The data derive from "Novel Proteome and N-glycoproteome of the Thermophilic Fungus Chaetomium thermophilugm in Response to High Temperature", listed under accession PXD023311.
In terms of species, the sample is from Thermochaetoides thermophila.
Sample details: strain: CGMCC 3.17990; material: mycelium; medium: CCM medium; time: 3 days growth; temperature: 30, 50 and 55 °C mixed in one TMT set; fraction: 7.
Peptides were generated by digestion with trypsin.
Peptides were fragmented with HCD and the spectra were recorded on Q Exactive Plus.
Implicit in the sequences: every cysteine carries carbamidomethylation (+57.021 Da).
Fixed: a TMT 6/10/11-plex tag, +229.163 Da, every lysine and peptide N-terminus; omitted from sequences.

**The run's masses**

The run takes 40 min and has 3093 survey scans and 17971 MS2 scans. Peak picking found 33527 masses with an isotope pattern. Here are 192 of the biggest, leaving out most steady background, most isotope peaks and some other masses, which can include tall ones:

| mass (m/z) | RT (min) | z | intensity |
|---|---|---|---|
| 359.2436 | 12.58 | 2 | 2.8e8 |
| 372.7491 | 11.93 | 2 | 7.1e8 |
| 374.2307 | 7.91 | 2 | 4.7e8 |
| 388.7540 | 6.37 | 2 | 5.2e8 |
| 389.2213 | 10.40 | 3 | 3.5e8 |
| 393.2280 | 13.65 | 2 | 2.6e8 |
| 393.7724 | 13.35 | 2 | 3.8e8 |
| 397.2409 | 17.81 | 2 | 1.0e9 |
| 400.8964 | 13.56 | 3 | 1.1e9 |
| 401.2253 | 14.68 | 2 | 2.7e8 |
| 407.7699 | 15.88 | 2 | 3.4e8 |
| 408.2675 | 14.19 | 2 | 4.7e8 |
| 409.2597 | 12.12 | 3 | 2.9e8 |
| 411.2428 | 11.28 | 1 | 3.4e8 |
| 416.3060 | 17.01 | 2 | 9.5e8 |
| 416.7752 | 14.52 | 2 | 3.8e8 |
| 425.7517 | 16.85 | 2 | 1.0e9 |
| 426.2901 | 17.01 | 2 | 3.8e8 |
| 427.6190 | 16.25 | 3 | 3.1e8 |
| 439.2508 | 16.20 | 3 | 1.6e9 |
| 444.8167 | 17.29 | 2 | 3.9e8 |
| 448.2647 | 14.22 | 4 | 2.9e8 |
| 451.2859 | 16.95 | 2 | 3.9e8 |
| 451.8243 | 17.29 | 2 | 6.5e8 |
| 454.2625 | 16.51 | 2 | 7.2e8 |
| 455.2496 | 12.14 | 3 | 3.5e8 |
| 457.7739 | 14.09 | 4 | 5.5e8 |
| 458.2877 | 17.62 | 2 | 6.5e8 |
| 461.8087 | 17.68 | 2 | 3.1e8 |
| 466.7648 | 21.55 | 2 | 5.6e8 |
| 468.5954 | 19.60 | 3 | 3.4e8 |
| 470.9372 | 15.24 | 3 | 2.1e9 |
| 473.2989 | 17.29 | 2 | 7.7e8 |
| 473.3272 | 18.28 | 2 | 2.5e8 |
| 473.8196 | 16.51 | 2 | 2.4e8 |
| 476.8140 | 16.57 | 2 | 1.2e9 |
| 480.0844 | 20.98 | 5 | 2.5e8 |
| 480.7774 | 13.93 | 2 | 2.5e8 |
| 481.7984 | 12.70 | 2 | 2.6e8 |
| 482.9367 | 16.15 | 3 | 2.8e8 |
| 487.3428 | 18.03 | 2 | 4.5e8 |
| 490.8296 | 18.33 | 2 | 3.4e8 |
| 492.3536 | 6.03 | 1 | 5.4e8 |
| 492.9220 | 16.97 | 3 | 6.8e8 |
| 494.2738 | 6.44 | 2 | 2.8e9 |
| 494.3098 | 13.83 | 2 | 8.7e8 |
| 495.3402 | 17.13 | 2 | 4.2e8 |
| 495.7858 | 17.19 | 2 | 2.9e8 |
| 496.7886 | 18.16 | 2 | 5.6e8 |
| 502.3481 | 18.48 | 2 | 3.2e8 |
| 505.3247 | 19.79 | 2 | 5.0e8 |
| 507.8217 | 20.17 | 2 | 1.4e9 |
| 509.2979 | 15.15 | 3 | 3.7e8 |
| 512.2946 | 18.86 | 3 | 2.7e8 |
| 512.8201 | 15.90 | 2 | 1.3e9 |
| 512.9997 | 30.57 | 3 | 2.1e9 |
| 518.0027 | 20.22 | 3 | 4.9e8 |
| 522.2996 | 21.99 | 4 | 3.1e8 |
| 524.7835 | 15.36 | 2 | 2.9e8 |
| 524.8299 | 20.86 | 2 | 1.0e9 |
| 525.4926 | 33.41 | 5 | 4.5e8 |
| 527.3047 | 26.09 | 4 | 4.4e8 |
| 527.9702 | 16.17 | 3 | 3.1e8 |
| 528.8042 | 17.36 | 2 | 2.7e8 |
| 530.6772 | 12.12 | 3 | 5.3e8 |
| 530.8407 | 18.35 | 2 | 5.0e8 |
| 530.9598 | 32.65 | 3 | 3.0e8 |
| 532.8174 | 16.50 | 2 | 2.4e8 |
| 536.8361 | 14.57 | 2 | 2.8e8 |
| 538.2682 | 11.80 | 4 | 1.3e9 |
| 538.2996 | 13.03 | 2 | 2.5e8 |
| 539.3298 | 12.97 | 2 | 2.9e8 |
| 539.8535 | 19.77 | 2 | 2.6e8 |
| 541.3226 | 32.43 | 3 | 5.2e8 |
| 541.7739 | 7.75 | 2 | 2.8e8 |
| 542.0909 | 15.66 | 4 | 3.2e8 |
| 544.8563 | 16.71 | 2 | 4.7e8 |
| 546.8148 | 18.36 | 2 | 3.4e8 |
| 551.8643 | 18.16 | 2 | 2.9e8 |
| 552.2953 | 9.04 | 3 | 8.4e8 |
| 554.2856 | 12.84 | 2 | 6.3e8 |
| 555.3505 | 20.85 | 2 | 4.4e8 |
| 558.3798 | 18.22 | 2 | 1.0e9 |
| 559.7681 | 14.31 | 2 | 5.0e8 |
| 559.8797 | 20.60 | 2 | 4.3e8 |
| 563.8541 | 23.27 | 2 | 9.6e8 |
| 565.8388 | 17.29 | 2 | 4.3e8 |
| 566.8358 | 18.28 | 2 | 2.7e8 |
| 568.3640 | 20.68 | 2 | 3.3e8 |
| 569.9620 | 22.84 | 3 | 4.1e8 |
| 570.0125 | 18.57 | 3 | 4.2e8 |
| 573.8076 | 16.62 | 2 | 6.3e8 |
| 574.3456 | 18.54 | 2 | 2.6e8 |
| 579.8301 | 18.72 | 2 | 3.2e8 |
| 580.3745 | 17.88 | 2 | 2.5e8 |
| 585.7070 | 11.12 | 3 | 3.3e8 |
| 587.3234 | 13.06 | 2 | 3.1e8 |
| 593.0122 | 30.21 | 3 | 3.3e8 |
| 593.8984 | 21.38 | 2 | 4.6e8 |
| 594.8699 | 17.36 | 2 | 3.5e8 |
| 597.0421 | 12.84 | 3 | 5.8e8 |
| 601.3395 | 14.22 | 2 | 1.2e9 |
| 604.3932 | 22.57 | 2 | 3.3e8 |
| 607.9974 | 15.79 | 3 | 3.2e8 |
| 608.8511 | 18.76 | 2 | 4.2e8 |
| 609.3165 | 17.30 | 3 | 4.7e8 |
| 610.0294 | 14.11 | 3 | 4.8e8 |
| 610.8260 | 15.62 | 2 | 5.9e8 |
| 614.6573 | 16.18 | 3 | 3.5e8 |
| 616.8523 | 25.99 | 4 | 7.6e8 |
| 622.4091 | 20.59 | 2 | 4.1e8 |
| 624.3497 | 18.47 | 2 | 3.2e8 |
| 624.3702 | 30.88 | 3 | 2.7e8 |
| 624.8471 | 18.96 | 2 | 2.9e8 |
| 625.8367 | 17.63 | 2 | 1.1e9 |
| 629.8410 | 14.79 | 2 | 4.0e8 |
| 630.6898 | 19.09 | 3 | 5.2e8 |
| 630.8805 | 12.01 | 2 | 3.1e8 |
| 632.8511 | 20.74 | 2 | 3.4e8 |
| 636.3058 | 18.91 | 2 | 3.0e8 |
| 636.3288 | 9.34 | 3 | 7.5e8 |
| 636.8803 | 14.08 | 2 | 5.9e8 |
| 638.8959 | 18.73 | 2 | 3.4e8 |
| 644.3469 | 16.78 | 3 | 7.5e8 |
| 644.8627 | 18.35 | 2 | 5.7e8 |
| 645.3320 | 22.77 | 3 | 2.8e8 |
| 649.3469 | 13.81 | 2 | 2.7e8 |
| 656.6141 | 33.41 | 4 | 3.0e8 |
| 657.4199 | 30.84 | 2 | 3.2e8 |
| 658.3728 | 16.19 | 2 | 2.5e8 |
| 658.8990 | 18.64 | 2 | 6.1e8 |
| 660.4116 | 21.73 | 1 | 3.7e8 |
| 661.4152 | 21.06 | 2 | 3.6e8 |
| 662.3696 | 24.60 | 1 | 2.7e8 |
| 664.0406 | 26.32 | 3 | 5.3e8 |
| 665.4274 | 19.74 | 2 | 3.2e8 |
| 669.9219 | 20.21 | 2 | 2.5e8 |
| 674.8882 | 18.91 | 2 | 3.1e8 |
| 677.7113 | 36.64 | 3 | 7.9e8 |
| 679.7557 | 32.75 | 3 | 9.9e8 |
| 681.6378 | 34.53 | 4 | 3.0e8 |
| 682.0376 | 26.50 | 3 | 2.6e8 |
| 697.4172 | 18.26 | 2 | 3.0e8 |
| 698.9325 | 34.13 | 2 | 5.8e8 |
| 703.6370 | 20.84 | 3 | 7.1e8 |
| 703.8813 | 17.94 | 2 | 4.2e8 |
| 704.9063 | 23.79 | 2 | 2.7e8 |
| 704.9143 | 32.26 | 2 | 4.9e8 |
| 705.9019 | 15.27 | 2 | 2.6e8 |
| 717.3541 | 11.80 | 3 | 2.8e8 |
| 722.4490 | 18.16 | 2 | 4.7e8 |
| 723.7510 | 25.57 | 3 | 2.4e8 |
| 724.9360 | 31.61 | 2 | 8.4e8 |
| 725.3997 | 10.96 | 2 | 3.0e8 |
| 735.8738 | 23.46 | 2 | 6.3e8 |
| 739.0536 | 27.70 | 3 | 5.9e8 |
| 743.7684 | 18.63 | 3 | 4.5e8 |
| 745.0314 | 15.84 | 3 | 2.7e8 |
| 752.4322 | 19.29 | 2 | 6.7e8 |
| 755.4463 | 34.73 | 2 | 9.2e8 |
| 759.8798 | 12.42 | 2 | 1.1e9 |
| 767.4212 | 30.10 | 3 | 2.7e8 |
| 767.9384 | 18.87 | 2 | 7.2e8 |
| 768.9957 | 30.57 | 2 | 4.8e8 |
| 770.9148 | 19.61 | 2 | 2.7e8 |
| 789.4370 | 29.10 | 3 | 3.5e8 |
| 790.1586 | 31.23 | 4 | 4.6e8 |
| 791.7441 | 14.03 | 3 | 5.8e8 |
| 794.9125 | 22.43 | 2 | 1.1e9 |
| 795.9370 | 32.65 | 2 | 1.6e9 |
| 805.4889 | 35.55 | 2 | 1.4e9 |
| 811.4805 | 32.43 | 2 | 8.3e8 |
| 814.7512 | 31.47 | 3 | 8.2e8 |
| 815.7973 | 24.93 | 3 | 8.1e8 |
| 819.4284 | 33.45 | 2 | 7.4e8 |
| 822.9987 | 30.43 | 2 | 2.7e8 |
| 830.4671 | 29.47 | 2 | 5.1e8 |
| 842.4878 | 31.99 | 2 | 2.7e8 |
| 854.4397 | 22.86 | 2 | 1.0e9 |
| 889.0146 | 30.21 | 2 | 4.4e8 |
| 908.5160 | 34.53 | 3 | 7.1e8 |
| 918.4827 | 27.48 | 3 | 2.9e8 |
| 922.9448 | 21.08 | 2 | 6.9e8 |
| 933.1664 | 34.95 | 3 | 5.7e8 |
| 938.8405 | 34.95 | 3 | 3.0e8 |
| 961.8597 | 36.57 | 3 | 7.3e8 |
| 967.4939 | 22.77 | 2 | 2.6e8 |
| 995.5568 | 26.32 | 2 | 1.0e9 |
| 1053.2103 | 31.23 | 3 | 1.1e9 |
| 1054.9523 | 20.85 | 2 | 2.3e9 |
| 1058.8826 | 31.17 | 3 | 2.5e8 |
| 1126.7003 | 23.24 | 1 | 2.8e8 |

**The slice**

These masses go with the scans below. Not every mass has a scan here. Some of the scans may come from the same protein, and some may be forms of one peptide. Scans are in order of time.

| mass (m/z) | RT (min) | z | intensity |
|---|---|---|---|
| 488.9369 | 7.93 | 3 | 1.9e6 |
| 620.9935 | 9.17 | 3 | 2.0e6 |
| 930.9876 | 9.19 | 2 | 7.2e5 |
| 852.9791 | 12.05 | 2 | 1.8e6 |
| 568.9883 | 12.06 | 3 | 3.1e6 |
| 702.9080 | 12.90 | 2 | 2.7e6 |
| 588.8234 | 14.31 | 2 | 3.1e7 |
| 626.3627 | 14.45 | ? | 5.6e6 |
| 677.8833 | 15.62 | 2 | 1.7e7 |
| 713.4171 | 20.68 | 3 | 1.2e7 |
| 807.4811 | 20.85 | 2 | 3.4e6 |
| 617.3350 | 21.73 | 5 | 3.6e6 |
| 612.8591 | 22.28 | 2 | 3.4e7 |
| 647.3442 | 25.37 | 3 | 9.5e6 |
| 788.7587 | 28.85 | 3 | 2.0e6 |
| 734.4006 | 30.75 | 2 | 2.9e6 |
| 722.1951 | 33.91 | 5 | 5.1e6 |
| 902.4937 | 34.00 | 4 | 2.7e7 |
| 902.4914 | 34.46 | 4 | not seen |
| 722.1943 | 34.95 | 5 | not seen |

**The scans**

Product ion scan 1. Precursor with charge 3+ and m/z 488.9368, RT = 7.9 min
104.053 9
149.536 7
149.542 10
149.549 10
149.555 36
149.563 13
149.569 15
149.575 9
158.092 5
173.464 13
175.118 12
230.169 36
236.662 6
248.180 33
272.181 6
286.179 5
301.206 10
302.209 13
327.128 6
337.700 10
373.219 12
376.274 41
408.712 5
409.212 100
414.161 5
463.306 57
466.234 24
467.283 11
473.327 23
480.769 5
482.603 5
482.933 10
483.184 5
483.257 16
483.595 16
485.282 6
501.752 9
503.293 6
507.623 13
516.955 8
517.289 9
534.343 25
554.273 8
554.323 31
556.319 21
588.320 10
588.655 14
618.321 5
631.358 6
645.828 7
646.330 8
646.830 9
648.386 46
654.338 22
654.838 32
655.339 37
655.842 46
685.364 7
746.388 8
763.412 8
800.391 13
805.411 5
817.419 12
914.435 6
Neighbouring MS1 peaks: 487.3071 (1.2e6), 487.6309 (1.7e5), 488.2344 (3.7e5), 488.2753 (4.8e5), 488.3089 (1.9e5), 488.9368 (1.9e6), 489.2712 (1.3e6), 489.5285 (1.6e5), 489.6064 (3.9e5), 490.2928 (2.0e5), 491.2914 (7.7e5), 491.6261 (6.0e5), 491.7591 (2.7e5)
Fragment annotation: 376.274 -> y1, 463.306 -> y2, 534.343 -> y3, 648.386 -> y4, 763.412 -> y5, 286.179 -> b3 2+, 817.419 -> b5, 409.212 -> b5 2+, 466.234 -> b6 2+, 501.752 -> b7 2+, 631.358 -> y4-NH3, 746.388 -> y5-NH3, 554.323 -> b3-NH3, 685.364 -> b4-NH3, 800.391 -> b5-NH3, 914.435 -> b6-NH3, 482.933 -> precursor-H2O 3+, 104.053 -> imm. M, 230.169 -> cleaved tag
Best candidate: RNAMDNASK
Chance of being right: 0.99
Other possibilities: none
Protein: ATP synthase subunit gamma (CTHT_0057740, G0SCM3, Chaetomium thermophilum)

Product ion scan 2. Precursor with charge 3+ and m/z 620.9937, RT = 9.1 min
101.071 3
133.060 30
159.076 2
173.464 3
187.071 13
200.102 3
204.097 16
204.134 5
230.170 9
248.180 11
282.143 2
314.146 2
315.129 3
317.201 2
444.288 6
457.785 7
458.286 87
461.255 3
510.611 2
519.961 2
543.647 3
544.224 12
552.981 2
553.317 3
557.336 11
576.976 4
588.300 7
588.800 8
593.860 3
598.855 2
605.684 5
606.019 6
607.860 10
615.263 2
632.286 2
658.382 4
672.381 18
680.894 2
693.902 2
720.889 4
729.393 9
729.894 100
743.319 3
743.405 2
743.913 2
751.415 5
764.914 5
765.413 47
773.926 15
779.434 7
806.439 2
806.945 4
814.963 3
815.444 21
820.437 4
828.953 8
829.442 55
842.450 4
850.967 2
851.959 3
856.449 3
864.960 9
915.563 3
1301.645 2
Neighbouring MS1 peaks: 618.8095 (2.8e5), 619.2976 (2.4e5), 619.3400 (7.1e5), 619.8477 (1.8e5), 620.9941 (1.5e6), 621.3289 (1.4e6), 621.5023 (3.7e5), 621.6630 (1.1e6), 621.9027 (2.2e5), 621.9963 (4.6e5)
Fragment annotation: 133.060 -> y1, 204.097 -> y2, 317.201 -> b1, 461.255 -> b3, 915.563 -> b5, 458.286 -> b5 2+, 557.336 -> b7 2+, 607.860 -> b8 2+, 672.381 -> b9 2+, 729.894 -> b10 2+, 765.413 -> b11 2+, 829.442 -> b12 2+, 864.960 -> b13 2+, 187.071 -> y2-NH3, 314.146 -> y3-H2O, 315.129 -> y3-NH3, 598.855 -> b8-H2O 2+, 720.889 -> b10-H2O 2+, 820.437 -> b12-H2O 2+, 856.449 -> b13-NH3 2+, 200.102 -> internal AQ, 544.224 -> internal PTTED, 615.263 -> internal PTTEDA, 101.071 -> imm. Q, 230.170 -> cleaved tag
Best candidate: SSGPKPTTEDAQAN
Chance of being right: 0.99
Other possibilities: none
Protein: Profilin (CTHT_0032700, G0S593, Chaetomium thermophilum)

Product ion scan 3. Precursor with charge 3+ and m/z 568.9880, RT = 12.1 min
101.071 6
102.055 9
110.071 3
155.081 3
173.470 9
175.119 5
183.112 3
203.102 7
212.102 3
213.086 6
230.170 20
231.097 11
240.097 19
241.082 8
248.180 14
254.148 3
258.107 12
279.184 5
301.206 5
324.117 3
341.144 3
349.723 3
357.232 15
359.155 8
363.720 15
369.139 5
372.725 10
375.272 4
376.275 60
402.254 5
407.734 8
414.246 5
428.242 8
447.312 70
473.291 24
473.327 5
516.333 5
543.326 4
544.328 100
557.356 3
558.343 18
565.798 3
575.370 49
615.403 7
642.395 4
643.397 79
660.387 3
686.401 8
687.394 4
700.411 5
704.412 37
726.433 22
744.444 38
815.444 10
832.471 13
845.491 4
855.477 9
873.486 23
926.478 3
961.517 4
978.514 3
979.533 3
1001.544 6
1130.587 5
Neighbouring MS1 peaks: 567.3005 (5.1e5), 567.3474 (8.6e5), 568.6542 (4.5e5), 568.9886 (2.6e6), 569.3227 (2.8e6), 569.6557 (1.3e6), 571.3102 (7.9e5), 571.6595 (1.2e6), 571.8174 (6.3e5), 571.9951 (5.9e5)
Fragment annotation: 376.275 -> y1, 447.312 -> y2, 575.370 -> y3, 704.412 -> y4, 832.471 -> y5, 961.517 -> y6, 301.206 -> b1, 402.254 -> b2, 473.291 -> b3, 544.328 -> b4, 643.397 -> b5, 744.444 -> b6, 873.486 -> b7, 1001.544 -> b8, 1130.587 -> b9, 557.356 -> y3-H2O, 558.343 -> y3-NH3, 686.401 -> y4-H2O, 815.444 -> y5-NH3, 407.734 -> y5-H2O 2+, 726.433 -> b6-H2O, 855.477 -> b7-H2O, 516.333 -> a4, 615.403 -> a5, 845.491 -> a7, 203.102 -> internal TE-CO, 213.086 -> internal TE-H2O, 231.097 -> internal TE, 240.097 -> internal EQ-H2O, 258.107 -> internal EQ, 341.144 -> internal TEQ-H2O, 359.155 -> internal TEQ, 101.071 -> imm. Q, 102.055 -> imm. E, 230.170 -> cleaved tag
Best candidate: ATAAVTEQEQAK
Chance of being right: 0.99
Other possibilities: none
Protein: Structural maintenance of chromosomes protein (CTHT_0033000, G0S5H7, Chaetomium thermophilum)

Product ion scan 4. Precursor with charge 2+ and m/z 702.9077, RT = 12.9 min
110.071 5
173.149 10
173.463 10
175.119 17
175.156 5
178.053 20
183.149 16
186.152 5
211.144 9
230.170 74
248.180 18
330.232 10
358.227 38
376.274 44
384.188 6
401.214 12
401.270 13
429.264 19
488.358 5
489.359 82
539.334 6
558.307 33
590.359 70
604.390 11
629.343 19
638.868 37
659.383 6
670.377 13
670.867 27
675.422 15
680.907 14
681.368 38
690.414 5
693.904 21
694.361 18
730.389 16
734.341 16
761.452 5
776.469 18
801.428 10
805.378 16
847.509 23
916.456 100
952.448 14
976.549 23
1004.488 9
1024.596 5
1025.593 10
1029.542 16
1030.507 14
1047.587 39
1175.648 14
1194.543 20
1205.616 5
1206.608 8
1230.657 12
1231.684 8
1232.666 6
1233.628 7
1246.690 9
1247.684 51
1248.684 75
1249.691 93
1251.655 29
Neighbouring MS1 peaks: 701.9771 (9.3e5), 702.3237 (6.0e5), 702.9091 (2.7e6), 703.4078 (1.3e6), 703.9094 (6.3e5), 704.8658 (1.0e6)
Fragment annotation: 376.274 -> y1, 489.359 -> y2, 604.390 -> y3, 675.422 -> y4, 776.469 -> y5, 847.509 -> y6, 976.549 -> y7, 1047.587 -> y8, 358.227 -> b1, 429.264 -> b2, 558.307 -> b3, 629.343 -> b4, 730.389 -> b5, 801.428 -> b6, 916.456 -> b7, 1029.542 -> b8, 330.232 -> a1, 401.270 -> a2, 693.904 -> precursor-H2O 2+, 230.170 -> cleaved tag
Best candidate: QAEATADIK
Chance of being right: 0.99
Other possibilities: none
Protein: Structural maintenance of chromosomes protein (CTHT_0033000, G0S5H7, Chaetomium thermophilum)

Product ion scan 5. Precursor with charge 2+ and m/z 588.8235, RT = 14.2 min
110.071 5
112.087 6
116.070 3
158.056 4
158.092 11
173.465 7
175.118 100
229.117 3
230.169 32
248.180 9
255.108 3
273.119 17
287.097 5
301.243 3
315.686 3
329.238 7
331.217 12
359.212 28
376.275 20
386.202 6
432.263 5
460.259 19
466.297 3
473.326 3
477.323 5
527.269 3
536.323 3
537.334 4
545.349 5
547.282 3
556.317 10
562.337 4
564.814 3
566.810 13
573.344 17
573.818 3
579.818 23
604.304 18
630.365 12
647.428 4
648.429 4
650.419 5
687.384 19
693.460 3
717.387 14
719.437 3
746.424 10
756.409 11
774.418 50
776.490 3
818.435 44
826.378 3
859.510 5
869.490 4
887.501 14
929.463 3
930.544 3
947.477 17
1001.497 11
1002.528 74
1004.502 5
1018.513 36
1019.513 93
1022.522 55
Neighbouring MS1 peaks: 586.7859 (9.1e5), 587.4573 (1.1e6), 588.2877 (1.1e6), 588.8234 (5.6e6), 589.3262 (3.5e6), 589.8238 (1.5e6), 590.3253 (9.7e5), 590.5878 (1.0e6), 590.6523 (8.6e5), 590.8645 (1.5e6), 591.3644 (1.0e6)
Fragment annotation: 175.118 -> y1, 547.282 -> y5, 604.304 -> y6, 717.387 -> y7, 818.435 -> y8, 359.212 -> b1, 460.259 -> b2, 573.344 -> b3, 630.365 -> b4, 687.384 -> b5, 774.418 -> b6, 887.501 -> b7, 1002.528 -> b8, 158.092 -> y1-NH3, 273.119 -> y2-NH3, 386.202 -> y3-NH3, 756.409 -> b6-H2O, 869.490 -> b7-H2O, 331.217 -> a1, 432.263 -> a2, 545.349 -> a3, 746.424 -> a6, 859.510 -> a7, 579.818 -> precursor-H2O 2+, 229.117 -> internal LD, 112.087 -> imm. R-NH3, 230.169 -> cleaved tag
Best candidate: ETLGGSLDR
Chance of being right: 0.99
Other possibilities: none
Protein: Putative cytoplasm protein (CTHT_0061410, G0SFB0, Chaetomium thermophilum)

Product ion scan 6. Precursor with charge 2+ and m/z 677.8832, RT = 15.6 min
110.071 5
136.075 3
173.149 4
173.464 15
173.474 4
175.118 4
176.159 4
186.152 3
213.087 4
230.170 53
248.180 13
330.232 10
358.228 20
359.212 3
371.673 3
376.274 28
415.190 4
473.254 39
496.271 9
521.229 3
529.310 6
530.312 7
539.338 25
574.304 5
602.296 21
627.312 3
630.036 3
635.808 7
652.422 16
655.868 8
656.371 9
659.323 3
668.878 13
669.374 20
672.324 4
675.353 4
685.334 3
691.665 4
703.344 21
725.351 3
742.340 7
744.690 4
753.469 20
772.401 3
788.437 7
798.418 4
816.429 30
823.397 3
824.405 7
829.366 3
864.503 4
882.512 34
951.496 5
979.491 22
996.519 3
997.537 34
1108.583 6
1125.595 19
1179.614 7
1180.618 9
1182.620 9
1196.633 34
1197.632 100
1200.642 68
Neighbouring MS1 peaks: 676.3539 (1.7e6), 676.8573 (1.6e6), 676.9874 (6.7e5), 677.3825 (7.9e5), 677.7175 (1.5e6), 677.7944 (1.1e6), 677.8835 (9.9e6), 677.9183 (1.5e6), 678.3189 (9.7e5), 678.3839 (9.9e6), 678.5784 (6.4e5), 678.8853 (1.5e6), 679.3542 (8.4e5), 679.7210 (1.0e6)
Fragment annotation: 376.274 -> y1, 539.338 -> y2, 652.422 -> y3, 753.469 -> y4, 882.512 -> y5, 997.537 -> y6, 358.228 -> b1, 473.254 -> b2, 602.296 -> b3, 703.344 -> b4, 816.429 -> b5, 979.491 -> b6, 864.503 -> y5-H2O, 685.334 -> b4-H2O, 798.418 -> b5-H2O, 330.232 -> a1, 574.304 -> a3, 675.353 -> a4, 788.437 -> a5, 951.496 -> a6, 668.878 -> precursor-H2O 2+, 669.374 -> precursor-NH3 2+, 136.075 -> imm. Y, 230.170 -> cleaved tag
Best candidate: QDETLYK
Chance of being right: 0.99
Other possibilities: none
Protein: Spliceosomal protein DIB1 (CTHT_0027370, G0S743, Chaetomium thermophilum)

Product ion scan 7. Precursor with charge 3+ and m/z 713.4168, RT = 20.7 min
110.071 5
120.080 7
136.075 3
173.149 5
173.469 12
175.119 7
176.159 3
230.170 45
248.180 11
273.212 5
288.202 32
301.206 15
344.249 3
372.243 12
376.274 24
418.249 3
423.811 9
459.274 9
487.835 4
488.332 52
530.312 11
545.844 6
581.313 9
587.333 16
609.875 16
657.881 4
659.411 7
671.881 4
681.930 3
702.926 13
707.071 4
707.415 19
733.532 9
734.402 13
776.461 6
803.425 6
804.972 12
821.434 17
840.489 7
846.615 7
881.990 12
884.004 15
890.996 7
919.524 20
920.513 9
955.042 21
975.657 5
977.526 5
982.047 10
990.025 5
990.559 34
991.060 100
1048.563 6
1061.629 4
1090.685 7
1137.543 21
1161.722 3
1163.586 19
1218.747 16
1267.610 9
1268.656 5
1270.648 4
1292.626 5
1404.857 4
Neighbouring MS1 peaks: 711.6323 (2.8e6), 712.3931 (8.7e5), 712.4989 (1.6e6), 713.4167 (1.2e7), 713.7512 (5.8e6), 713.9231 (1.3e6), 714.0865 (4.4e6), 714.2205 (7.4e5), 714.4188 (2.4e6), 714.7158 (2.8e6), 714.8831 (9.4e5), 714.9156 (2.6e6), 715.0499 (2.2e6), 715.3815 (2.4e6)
Fragment annotation: 376.274 -> y1, 733.532 -> y2, 846.615 -> y3, 423.811 -> y3 2+, 975.657 -> y4, 488.332 -> y4 2+, 1090.685 -> y5, 545.844 -> y5 2+, 1161.722 -> y6, 1218.747 -> y7, 609.875 -> y7 2+, 659.411 -> y8 2+, 702.926 -> y9 2+, 776.461 -> y10 2+, 804.972 -> y11 2+, 840.489 -> y12 2+, 884.004 -> y13 2+, 919.524 -> y14 2+, 301.206 -> b1, 372.243 -> b2, 459.274 -> b3, 530.312 -> b4, 587.333 -> b5, 734.402 -> b6, 821.434 -> b7, 977.526 -> b9, 1048.563 -> b10, 1163.586 -> b11, 1292.626 -> b12, 881.990 -> b14 2+, 803.425 -> b7-H2O, 273.212 -> a1, 344.249 -> a2, 707.415 -> precursor-H2O 3+, 120.080 -> imm. F, 230.170 -> cleaved tag
Best candidate: AASAGFSVGADELKK
Chance of being right: 0.99
Other possibilities: none
Protein: Profilin (CTHT_0032700, G0S593, Chaetomium thermophilum)

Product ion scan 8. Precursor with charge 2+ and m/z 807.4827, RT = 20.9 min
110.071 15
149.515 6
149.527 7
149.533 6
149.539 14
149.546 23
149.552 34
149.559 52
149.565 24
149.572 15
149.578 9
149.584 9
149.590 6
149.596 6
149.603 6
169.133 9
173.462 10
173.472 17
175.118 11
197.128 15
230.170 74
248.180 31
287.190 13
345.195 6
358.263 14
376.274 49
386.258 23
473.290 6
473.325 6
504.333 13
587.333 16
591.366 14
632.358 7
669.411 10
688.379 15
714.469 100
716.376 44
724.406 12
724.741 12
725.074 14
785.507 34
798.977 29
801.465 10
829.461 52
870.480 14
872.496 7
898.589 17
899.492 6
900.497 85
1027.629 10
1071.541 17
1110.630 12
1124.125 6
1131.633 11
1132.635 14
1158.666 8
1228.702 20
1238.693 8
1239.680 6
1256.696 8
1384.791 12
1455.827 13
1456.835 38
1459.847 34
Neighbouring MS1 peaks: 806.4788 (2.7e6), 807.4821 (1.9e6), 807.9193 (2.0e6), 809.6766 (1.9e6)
Fragment annotation: 376.274 -> y1, 504.333 -> y2, 714.469 -> y4, 785.507 -> y5, 898.589 -> y6, 1027.629 -> y7, 1228.702 -> y9, 287.190 -> b1, 386.258 -> b2, 473.290 -> b3, 587.333 -> b4, 716.376 -> b5, 829.461 -> b6, 900.497 -> b7, 1110.630 -> b9, 1238.693 -> b10, 358.263 -> a2, 688.379 -> a5, 801.465 -> a6, 872.496 -> a7, 798.977 -> precursor-NH3 2+, 230.170 -> cleaved tag
Best candidate: GVSNELAPLQK
Chance of being right: 0.99
Other possibilities: none
Protein: Putative heat shock protein (CTHT_0005280, G0RY37, Chaetomium thermophilum)

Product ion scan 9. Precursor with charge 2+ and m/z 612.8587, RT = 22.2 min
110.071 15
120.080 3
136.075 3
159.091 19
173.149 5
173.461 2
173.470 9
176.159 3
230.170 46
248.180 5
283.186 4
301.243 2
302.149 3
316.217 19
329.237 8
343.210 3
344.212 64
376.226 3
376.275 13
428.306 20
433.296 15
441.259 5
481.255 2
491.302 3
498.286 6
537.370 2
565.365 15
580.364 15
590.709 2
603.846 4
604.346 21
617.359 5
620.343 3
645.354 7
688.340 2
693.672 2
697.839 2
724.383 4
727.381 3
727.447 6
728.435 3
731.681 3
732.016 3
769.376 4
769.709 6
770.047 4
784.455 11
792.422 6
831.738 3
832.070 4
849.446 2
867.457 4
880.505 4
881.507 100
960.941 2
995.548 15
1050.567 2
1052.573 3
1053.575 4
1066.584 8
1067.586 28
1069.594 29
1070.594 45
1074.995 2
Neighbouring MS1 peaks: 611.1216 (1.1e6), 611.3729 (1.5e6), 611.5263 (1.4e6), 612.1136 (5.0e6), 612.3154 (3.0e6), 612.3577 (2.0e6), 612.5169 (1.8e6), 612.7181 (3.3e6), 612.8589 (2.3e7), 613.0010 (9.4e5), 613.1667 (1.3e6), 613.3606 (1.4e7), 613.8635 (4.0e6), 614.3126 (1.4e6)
Fragment annotation: 376.275 -> y1, 433.296 -> y2, 580.364 -> y3, 784.455 -> y5, 881.507 -> y6, 344.212 -> b1, 498.286 -> b3, 645.354 -> b4, 792.422 -> b5, 849.446 -> b6, 481.255 -> b3-NH3, 316.217 -> a1, 617.359 -> a4, 604.346 -> precursor-NH3 2+, 302.149 -> internal PGF, 120.080 -> imm. F, 230.170 -> cleaved tag
Best candidate: NPGFFGK
Chance of being right: 0.99
Other possibilities: none
Protein: Dolichyl-phosphate-mannose--protein mannosyltransferase (CTHT_0011540, G0S0X1, Chaetomium thermophilum)

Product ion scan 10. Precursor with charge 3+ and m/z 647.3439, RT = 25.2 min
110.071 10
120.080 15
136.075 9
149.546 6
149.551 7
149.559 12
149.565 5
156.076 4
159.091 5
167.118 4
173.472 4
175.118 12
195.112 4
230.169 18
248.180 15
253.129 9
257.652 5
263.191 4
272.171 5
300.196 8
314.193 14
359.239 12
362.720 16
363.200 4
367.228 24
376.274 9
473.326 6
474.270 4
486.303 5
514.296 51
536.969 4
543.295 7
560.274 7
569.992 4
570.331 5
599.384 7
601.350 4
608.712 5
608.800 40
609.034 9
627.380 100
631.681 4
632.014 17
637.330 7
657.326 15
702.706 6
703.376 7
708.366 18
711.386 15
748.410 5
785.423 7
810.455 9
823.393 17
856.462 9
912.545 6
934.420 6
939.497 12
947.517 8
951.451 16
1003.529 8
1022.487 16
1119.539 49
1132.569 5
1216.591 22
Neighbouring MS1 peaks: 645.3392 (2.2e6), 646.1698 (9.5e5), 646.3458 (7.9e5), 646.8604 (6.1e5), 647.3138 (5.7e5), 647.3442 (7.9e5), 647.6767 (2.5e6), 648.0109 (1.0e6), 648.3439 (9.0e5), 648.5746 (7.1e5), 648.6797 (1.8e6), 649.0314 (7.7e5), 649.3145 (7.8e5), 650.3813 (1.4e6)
Fragment annotation: 175.118 -> y1, 359.239 -> y3, 474.270 -> y4, 637.330 -> y5, 708.366 -> y6, 823.393 -> y7, 951.451 -> y8, 1022.487 -> y9, 1119.539 -> y10, 560.274 -> y10 2+, 1216.591 -> y11, 608.800 -> y11 2+, 657.326 -> y12 2+, 367.228 -> b1, 514.296 -> b2, 257.652 -> b2 2+, 627.380 -> b3, 314.193 -> b3 2+, 362.720 -> b4 2+, 934.420 -> y8-NH3, 486.303 -> a2, 599.384 -> a3, 167.118 -> internal PP-CO, 195.112 -> internal PP, 363.200 -> internal PPPA, 110.071 -> imm. H, 120.080 -> imm. F, 136.075 -> imm. Y, 230.169 -> cleaved tag
Best candidate: HFLPPPAQDAYDALR
Chance of being right: 0.99
Other possibilities: none
Protein: Uncharacterized protein (CTHT_0071690, G0SFQ1, Chaetomium thermophilum)

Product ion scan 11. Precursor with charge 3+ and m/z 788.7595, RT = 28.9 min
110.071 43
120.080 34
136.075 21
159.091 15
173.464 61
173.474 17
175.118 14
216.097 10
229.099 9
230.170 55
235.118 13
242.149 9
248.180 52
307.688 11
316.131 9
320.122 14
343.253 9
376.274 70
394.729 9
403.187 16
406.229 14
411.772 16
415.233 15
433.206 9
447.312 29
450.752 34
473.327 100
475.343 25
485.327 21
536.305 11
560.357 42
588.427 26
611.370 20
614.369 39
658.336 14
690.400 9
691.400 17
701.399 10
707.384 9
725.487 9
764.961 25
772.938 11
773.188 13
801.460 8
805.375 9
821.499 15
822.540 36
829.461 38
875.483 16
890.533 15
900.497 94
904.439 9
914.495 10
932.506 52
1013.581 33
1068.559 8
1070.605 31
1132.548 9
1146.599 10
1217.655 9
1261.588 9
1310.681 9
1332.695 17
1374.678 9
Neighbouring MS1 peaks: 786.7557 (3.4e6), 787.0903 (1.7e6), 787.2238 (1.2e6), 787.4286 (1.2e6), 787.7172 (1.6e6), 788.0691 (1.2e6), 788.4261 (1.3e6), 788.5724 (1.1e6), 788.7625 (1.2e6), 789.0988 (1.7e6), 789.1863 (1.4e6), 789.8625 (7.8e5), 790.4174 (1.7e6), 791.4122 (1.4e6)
Fragment annotation: 376.274 -> y1, 473.327 -> y2, 560.357 -> y3, 691.400 -> y4, 394.729 -> y5 2+, 875.483 -> y6, 932.506 -> y7, 1146.599 -> y9, 485.327 -> b3, 614.369 -> b4, 701.399 -> b5, 829.461 -> b6, 900.497 -> b7, 1013.581 -> b8, 1070.605 -> b9, 1332.695 -> b11, 914.495 -> y7-H2O, 801.460 -> a6, 216.097 -> internal SQ, 229.099 -> internal PM, 242.149 -> internal ALG, 316.131 -> internal SPM, 320.122 -> internal GFD, 433.206 -> internal LGFD, 120.080 -> imm. F, 230.170 -> cleaved tag
Best candidate: AALESQALGFDVGSPMSPK selected as M+1
Chance of being right: 0.99
Other possibilities: none
Protein: Uncharacterized protein (CTHT_0062720, G0SE73, Chaetomium thermophilum)

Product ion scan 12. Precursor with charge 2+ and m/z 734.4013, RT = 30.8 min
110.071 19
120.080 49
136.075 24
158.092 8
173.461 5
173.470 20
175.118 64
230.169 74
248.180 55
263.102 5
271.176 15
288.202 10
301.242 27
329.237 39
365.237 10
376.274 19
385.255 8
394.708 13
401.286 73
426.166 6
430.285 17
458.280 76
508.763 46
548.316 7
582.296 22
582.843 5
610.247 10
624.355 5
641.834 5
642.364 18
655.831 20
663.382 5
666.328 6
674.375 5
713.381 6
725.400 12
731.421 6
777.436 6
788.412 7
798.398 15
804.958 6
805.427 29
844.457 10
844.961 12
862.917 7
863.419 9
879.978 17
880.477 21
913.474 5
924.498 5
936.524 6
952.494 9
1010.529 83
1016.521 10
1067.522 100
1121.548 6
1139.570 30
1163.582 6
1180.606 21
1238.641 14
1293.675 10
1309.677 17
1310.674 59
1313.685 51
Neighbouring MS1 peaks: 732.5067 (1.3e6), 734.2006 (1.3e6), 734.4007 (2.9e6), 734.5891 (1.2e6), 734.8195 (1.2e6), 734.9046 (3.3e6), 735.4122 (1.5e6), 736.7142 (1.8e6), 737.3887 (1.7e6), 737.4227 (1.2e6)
Fragment annotation: 175.118 -> y1, 288.202 -> y2, 401.286 -> y3, 663.382 -> y5, 913.474 -> y7, 1010.529 -> y8, 1139.570 -> y9, 329.237 -> b1, 458.280 -> b2, 642.364 -> b4, 805.427 -> b5, 952.494 -> b6, 1067.522 -> b7, 1180.606 -> b8, 158.092 -> y1-NH3, 271.176 -> y2-NH3, 624.355 -> b4-H2O, 301.242 -> a1, 430.285 -> a2, 777.436 -> a5, 924.498 -> a6, 725.400 -> precursor-H2O 2+, 263.102 -> internal FD, 426.166 -> internal YFD, 610.247 -> internal PSYFD, 120.080 -> imm. F, 136.075 -> imm. Y, 230.169 -> cleaved tag
Best candidate: VEPSYFDILR
Chance of being right: 0.99
Other possibilities: none
Protein: Putative 1,3-beta-glucan protein (CTHT_0061940, G0SE02, Chaetomium thermophilum)

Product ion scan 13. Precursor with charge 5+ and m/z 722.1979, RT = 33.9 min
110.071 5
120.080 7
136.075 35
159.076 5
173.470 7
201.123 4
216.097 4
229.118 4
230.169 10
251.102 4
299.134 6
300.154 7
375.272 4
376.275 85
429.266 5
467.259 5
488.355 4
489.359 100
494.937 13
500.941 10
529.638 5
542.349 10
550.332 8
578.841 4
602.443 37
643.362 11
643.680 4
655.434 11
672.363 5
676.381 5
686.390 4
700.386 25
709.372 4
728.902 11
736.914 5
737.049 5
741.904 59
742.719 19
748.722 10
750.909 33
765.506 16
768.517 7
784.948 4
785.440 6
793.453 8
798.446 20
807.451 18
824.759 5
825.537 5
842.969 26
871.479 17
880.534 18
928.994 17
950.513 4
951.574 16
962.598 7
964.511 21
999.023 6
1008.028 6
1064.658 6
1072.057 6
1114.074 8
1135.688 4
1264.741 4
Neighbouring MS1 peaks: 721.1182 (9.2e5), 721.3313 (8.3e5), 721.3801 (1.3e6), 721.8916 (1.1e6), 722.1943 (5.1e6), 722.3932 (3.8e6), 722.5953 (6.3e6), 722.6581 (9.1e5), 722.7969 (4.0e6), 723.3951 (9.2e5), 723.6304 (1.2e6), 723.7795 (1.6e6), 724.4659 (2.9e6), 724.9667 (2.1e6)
Fragment annotation: 376.275 -> y1, 489.359 -> y2, 602.443 -> y3, 765.506 -> y4, 880.534 -> y5, 951.574 -> y6, 1064.658 -> y7, 1135.688 -> y8, 1264.741 -> y9, 429.266 -> b2, 542.349 -> b3, 655.434 -> b4, 768.517 -> b5, 825.537 -> b6, 962.598 -> b7, 550.332 -> b8 2+, 578.841 -> b9 2+, 643.362 -> b10 2+, 700.386 -> b11 2+, 467.259 -> b11 3+, 750.909 -> b12 2+, 500.941 -> b12 3+, 807.451 -> b13 2+, 842.969 -> b14 2+, 871.479 -> b15 2+, 928.994 -> b16 2+, 964.511 -> b17 2+, 1008.028 -> b18 2+, 1072.057 -> b19 2+, 748.722 -> b20 3+, 824.759 -> b22 3+, 741.904 -> b12-H2O 2+, 798.446 -> b13-H2O 2+, 999.023 -> b18-H2O 2+, 1114.074 -> b20-NH3 2+, 159.076 -> internal AS, 201.123 -> internal TV, 216.097 -> internal NT, 229.118 -> internal VE, 300.154 -> internal VEA, 110.071 -> imm. H, 136.075 -> imm. Y, 230.169 -> cleaved tag
Best candidate: QAILIGHHGENTIAGN(+0.98)ASQTVEALADYLIK
Chance of being right: 0.98
Other possibilities: none
Protein: Profilin (CTHT_0032700, G0S593, Chaetomium thermophilum)

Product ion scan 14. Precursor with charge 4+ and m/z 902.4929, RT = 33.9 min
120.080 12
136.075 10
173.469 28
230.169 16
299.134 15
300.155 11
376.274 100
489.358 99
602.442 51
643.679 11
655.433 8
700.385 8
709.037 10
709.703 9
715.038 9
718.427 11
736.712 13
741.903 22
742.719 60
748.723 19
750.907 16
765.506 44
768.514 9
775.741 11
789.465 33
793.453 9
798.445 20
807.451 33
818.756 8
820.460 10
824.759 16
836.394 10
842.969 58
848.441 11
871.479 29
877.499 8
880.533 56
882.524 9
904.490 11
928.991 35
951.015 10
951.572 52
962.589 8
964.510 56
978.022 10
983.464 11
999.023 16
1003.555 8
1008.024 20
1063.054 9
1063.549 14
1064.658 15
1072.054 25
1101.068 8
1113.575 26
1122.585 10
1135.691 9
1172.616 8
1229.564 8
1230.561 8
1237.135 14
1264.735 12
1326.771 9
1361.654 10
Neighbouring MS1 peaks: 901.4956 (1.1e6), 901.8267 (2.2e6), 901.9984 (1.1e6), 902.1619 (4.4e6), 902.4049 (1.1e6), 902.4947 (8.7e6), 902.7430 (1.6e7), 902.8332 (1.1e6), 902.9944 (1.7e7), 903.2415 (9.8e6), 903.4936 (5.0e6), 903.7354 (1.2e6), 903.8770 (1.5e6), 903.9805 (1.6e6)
Same neutral mass as scan 13, at another charge and at about the same time. Shared peaks include that scan's y2, y3, y4, y5, y6, y7, y8 and y9.
Fragment annotation: 376.274 -> y1, 489.358 -> y2, 602.442 -> y3, 765.506 -> y4, 880.533 -> y5, 951.572 -> y6, 1064.658 -> y7, 1135.691 -> y8, 1264.735 -> y9, 655.433 -> b4, 768.514 -> b5, 962.589 -> b7, 700.385 -> b11 2+, 750.907 -> b12 2+, 807.451 -> b13 2+, 842.969 -> b14 2+, 871.479 -> b15 2+, 928.991 -> b16 2+, 964.510 -> b17 2+, 1008.024 -> b18 2+, 1072.054 -> b19 2+, 715.038 -> b19 3+, 1122.585 -> b20 2+, 748.723 -> b20 3+, 824.759 -> b22 3+, 848.441 -> b23 3+, 741.903 -> b12-H2O 2+, 798.445 -> b13-H2O 2+, 999.023 -> b18-H2O 2+, 1063.054 -> b19-H2O 2+, 1063.549 -> b19-NH3 2+, 1113.575 -> b20-H2O 2+, 300.155 -> internal VEA, 136.075 -> imm. Y, 230.169 -> cleaved tag
Best candidate: QAILIGHHGENTIAGN(+0.98)ASQTVEALADYLIK
Chance of being right: 0.98
Other possibilities: none
Protein: Profilin (CTHT_0032700, G0S593, Chaetomium thermophilum)

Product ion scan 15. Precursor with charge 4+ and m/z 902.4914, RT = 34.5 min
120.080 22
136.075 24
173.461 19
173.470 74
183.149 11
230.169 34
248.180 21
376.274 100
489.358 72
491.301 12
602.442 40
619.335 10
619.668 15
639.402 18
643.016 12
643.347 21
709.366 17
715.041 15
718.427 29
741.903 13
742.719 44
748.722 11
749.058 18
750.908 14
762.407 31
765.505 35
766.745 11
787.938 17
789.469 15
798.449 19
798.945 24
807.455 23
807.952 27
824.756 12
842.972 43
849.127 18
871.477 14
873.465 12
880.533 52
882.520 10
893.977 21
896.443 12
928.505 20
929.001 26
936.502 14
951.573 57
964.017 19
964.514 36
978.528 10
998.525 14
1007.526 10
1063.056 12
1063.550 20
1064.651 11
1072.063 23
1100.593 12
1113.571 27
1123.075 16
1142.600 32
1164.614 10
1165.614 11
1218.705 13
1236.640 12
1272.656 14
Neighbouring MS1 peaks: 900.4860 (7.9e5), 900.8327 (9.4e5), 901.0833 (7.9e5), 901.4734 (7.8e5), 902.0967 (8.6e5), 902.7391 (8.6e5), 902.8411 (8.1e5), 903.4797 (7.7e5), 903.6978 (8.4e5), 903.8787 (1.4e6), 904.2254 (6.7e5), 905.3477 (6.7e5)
The same precursor as scan 14. A modification may sit on another residue here, which would move the fragments between the two sites. Recurring here: scan 14's b22 3+, y1, y2, y3, y4, y5, y6 and y7.
Fragment annotation: 376.274 -> y1, 489.358 -> y2, 602.442 -> y3, 765.505 -> y4, 880.533 -> y5, 951.573 -> y6, 1064.651 -> y7, 750.908 -> b12 2+, 807.455 -> b13 2+, 842.972 -> b14 2+, 871.477 -> b15 2+, 928.505 -> b16 2+, 619.335 -> b16 3+, 964.017 -> b17 2+, 643.016 -> b17 3+, 1007.526 -> b18 2+, 1072.063 -> b19 2+, 715.041 -> b19 3+, 748.722 -> b20 3+, 1236.640 -> b22 2+, 824.756 -> b22 3+, 741.903 -> b12-H2O 2+, 798.449 -> b13-H2O 2+, 798.945 -> b13-NH3 2+, 998.525 -> b18-H2O 2+, 1063.056 -> b19-H2O 2+, 1063.550 -> b19-NH3 2+, 1113.571 -> b20-H2O 2+, 136.075 -> imm. Y, 230.169 -> cleaved tag, 619.668 -> b16 3+ iso1, 643.347 -> b17 3+ iso1, 749.058 -> b20 3+ iso1, 807.952 -> b13 2+ iso1, 929.001 -> b16 2+ iso1, 964.514 -> b17 2+ iso1
Best candidate: QAILIGHHGENTIAGNASQ(+0.98)TVEALADYLIK
Chance of being right: 0.60
Other possibilities: QAILIGHHGENTIAGN(+0.98)ASQTVEALADYLIK (0.30)
Protein: Profilin (CTHT_0032700, G0S593, Chaetomium thermophilum)

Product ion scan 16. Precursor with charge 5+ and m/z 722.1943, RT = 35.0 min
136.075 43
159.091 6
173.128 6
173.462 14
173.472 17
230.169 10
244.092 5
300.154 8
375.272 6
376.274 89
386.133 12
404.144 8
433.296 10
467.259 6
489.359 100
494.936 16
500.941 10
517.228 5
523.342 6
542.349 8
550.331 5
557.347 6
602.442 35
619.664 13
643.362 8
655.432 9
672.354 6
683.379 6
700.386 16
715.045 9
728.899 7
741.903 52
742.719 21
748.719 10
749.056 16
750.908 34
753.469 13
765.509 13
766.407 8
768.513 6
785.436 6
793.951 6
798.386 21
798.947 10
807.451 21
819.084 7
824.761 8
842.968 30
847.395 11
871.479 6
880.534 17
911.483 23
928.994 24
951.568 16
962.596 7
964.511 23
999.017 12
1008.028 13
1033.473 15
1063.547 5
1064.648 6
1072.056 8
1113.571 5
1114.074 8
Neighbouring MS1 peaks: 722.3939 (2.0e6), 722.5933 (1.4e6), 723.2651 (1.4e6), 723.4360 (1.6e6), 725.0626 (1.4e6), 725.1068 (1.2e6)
Same neutral mass as scan 14, at another charge. Recurring here: that scan's b22 3+, y1, y2, y3, y4, y5, y6 and y7.
Fragment annotation: 376.274 -> y1, 489.359 -> y2, 602.442 -> y3, 765.509 -> y4, 880.534 -> y5, 951.568 -> y6, 1064.648 -> y7, 542.349 -> b3, 655.432 -> b4, 768.513 -> b5, 962.596 -> b7, 550.331 -> b8 2+, 643.362 -> b10 2+, 700.386 -> b11 2+, 467.259 -> b11 3+, 750.908 -> b12 2+, 500.941 -> b12 3+, 807.451 -> b13 2+, 842.968 -> b14 2+, 871.479 -> b15 2+, 928.994 -> b16 2+, 619.664 -> b16 3+, 964.511 -> b17 2+, 1008.028 -> b18 2+, 672.354 -> b18 3+, 1072.056 -> b19 2+, 715.045 -> b19 3+, 748.719 -> b20 3+, 824.761 -> b22 3+, 741.903 -> b12-H2O 2+, 999.017 -> b18-H2O 2+, 1063.547 -> b19-NH3 2+, 1113.571 -> b20-H2O 2+, 1114.074 -> b20-NH3 2+, 244.092 -> internal EN, 300.154 -> internal VEA, 136.075 -> imm. Y, 230.169 -> cleaved tag, 749.056 -> b20 3+ iso1
Best candidate: QAILIGHHGENTIAGN(+0.98)ASQTVEALADYLIK
Chance of being right: 0.98
Other possibilities: none
Protein: Profilin (CTHT_0032700, G0S593, Chaetomium thermophilum)

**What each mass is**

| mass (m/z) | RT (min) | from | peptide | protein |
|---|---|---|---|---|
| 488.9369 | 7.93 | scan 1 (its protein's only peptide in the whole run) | RNAMDNASK | ATP synthase subunit gamma (G0SCM3) (rests on one peptide) |
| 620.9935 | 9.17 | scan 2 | SSGPKPTTEDAQAN | Profilin (G0S593) |
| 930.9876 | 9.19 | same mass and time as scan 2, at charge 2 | SSGPKPTTEDAQAN | Profilin (G0S593) |
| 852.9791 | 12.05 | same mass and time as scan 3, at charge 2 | ATAAVTEQEQAK | Structural maintenance of chromosomes protein (G0S5H7) |
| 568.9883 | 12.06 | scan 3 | ATAAVTEQEQAK | Structural maintenance of chromosomes protein (G0S5H7) |
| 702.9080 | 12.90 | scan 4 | QAEATADIK | Structural maintenance of chromosomes protein (G0S5H7) |
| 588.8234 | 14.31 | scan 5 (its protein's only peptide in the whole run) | ETLGGSLDR | Putative cytoplasm protein (G0SFB0) (rests on one peptide) |
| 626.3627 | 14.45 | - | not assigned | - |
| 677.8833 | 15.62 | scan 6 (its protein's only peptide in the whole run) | QDETLYK | Spliceosomal protein DIB1 (G0S743) (rests on one peptide) |
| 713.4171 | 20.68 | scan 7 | AASAGFSVGADELKK | Profilin (G0S593) |
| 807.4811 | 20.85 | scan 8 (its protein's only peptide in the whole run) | GVSNELAPLQK | Putative heat shock protein (G0RY37) (rests on one peptide) |
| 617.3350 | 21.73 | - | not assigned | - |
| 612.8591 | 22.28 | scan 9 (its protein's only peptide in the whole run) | NPGFFGK | Dolichyl-phosphate-mannose--protein mannosyltransferase (G0S0X1) (rests on one peptide) |
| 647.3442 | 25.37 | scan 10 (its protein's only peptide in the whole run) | HFLPPPAQDAYDALR | Uncharacterized protein (G0SFQ1) (rests on one peptide) |
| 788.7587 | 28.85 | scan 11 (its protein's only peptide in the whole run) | AALESQALGFDVGSPMSPK selected as M+1 | Uncharacterized protein (G0SE73) (rests on one peptide) |
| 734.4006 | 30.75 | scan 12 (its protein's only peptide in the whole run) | VEPSYFDILR | Putative 1,3-beta-glucan protein (G0SE02) (rests on one peptide) |
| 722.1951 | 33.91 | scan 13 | QAILIGHHGENTIAGN(+0.98)ASQTVEALADYLIK | Profilin (G0S593) |
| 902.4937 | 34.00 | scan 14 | QAILIGHHGENTIAGN(+0.98)ASQTVEALADYLIK | Profilin (G0S593) |
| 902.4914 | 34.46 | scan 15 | QAILIGHHGENTIAGNASQ(+0.98)TVEALADYLIK (site uncertain) | Profilin (G0S593) |
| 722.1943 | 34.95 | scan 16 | QAILIGHHGENTIAGN(+0.98)ASQTVEALADYLIK | Profilin (G0S593) |

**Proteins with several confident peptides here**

- Scans 2, 7, 13, 14, 15 and 16: 3 peptides of Profilin (CTHT_0032700, G0S593, Chaetomium thermophilum). These scans cover residues 32-46, 57-70 and 105-134 of its 137 residues.
- Scans 3 and 4: 2 peptides of Structural maintenance of chromosomes protein (CTHT_0033000, G0S5H7, Chaetomium thermophilum). These scans cover residues 410-421 and 768-776 of its 1179 residues.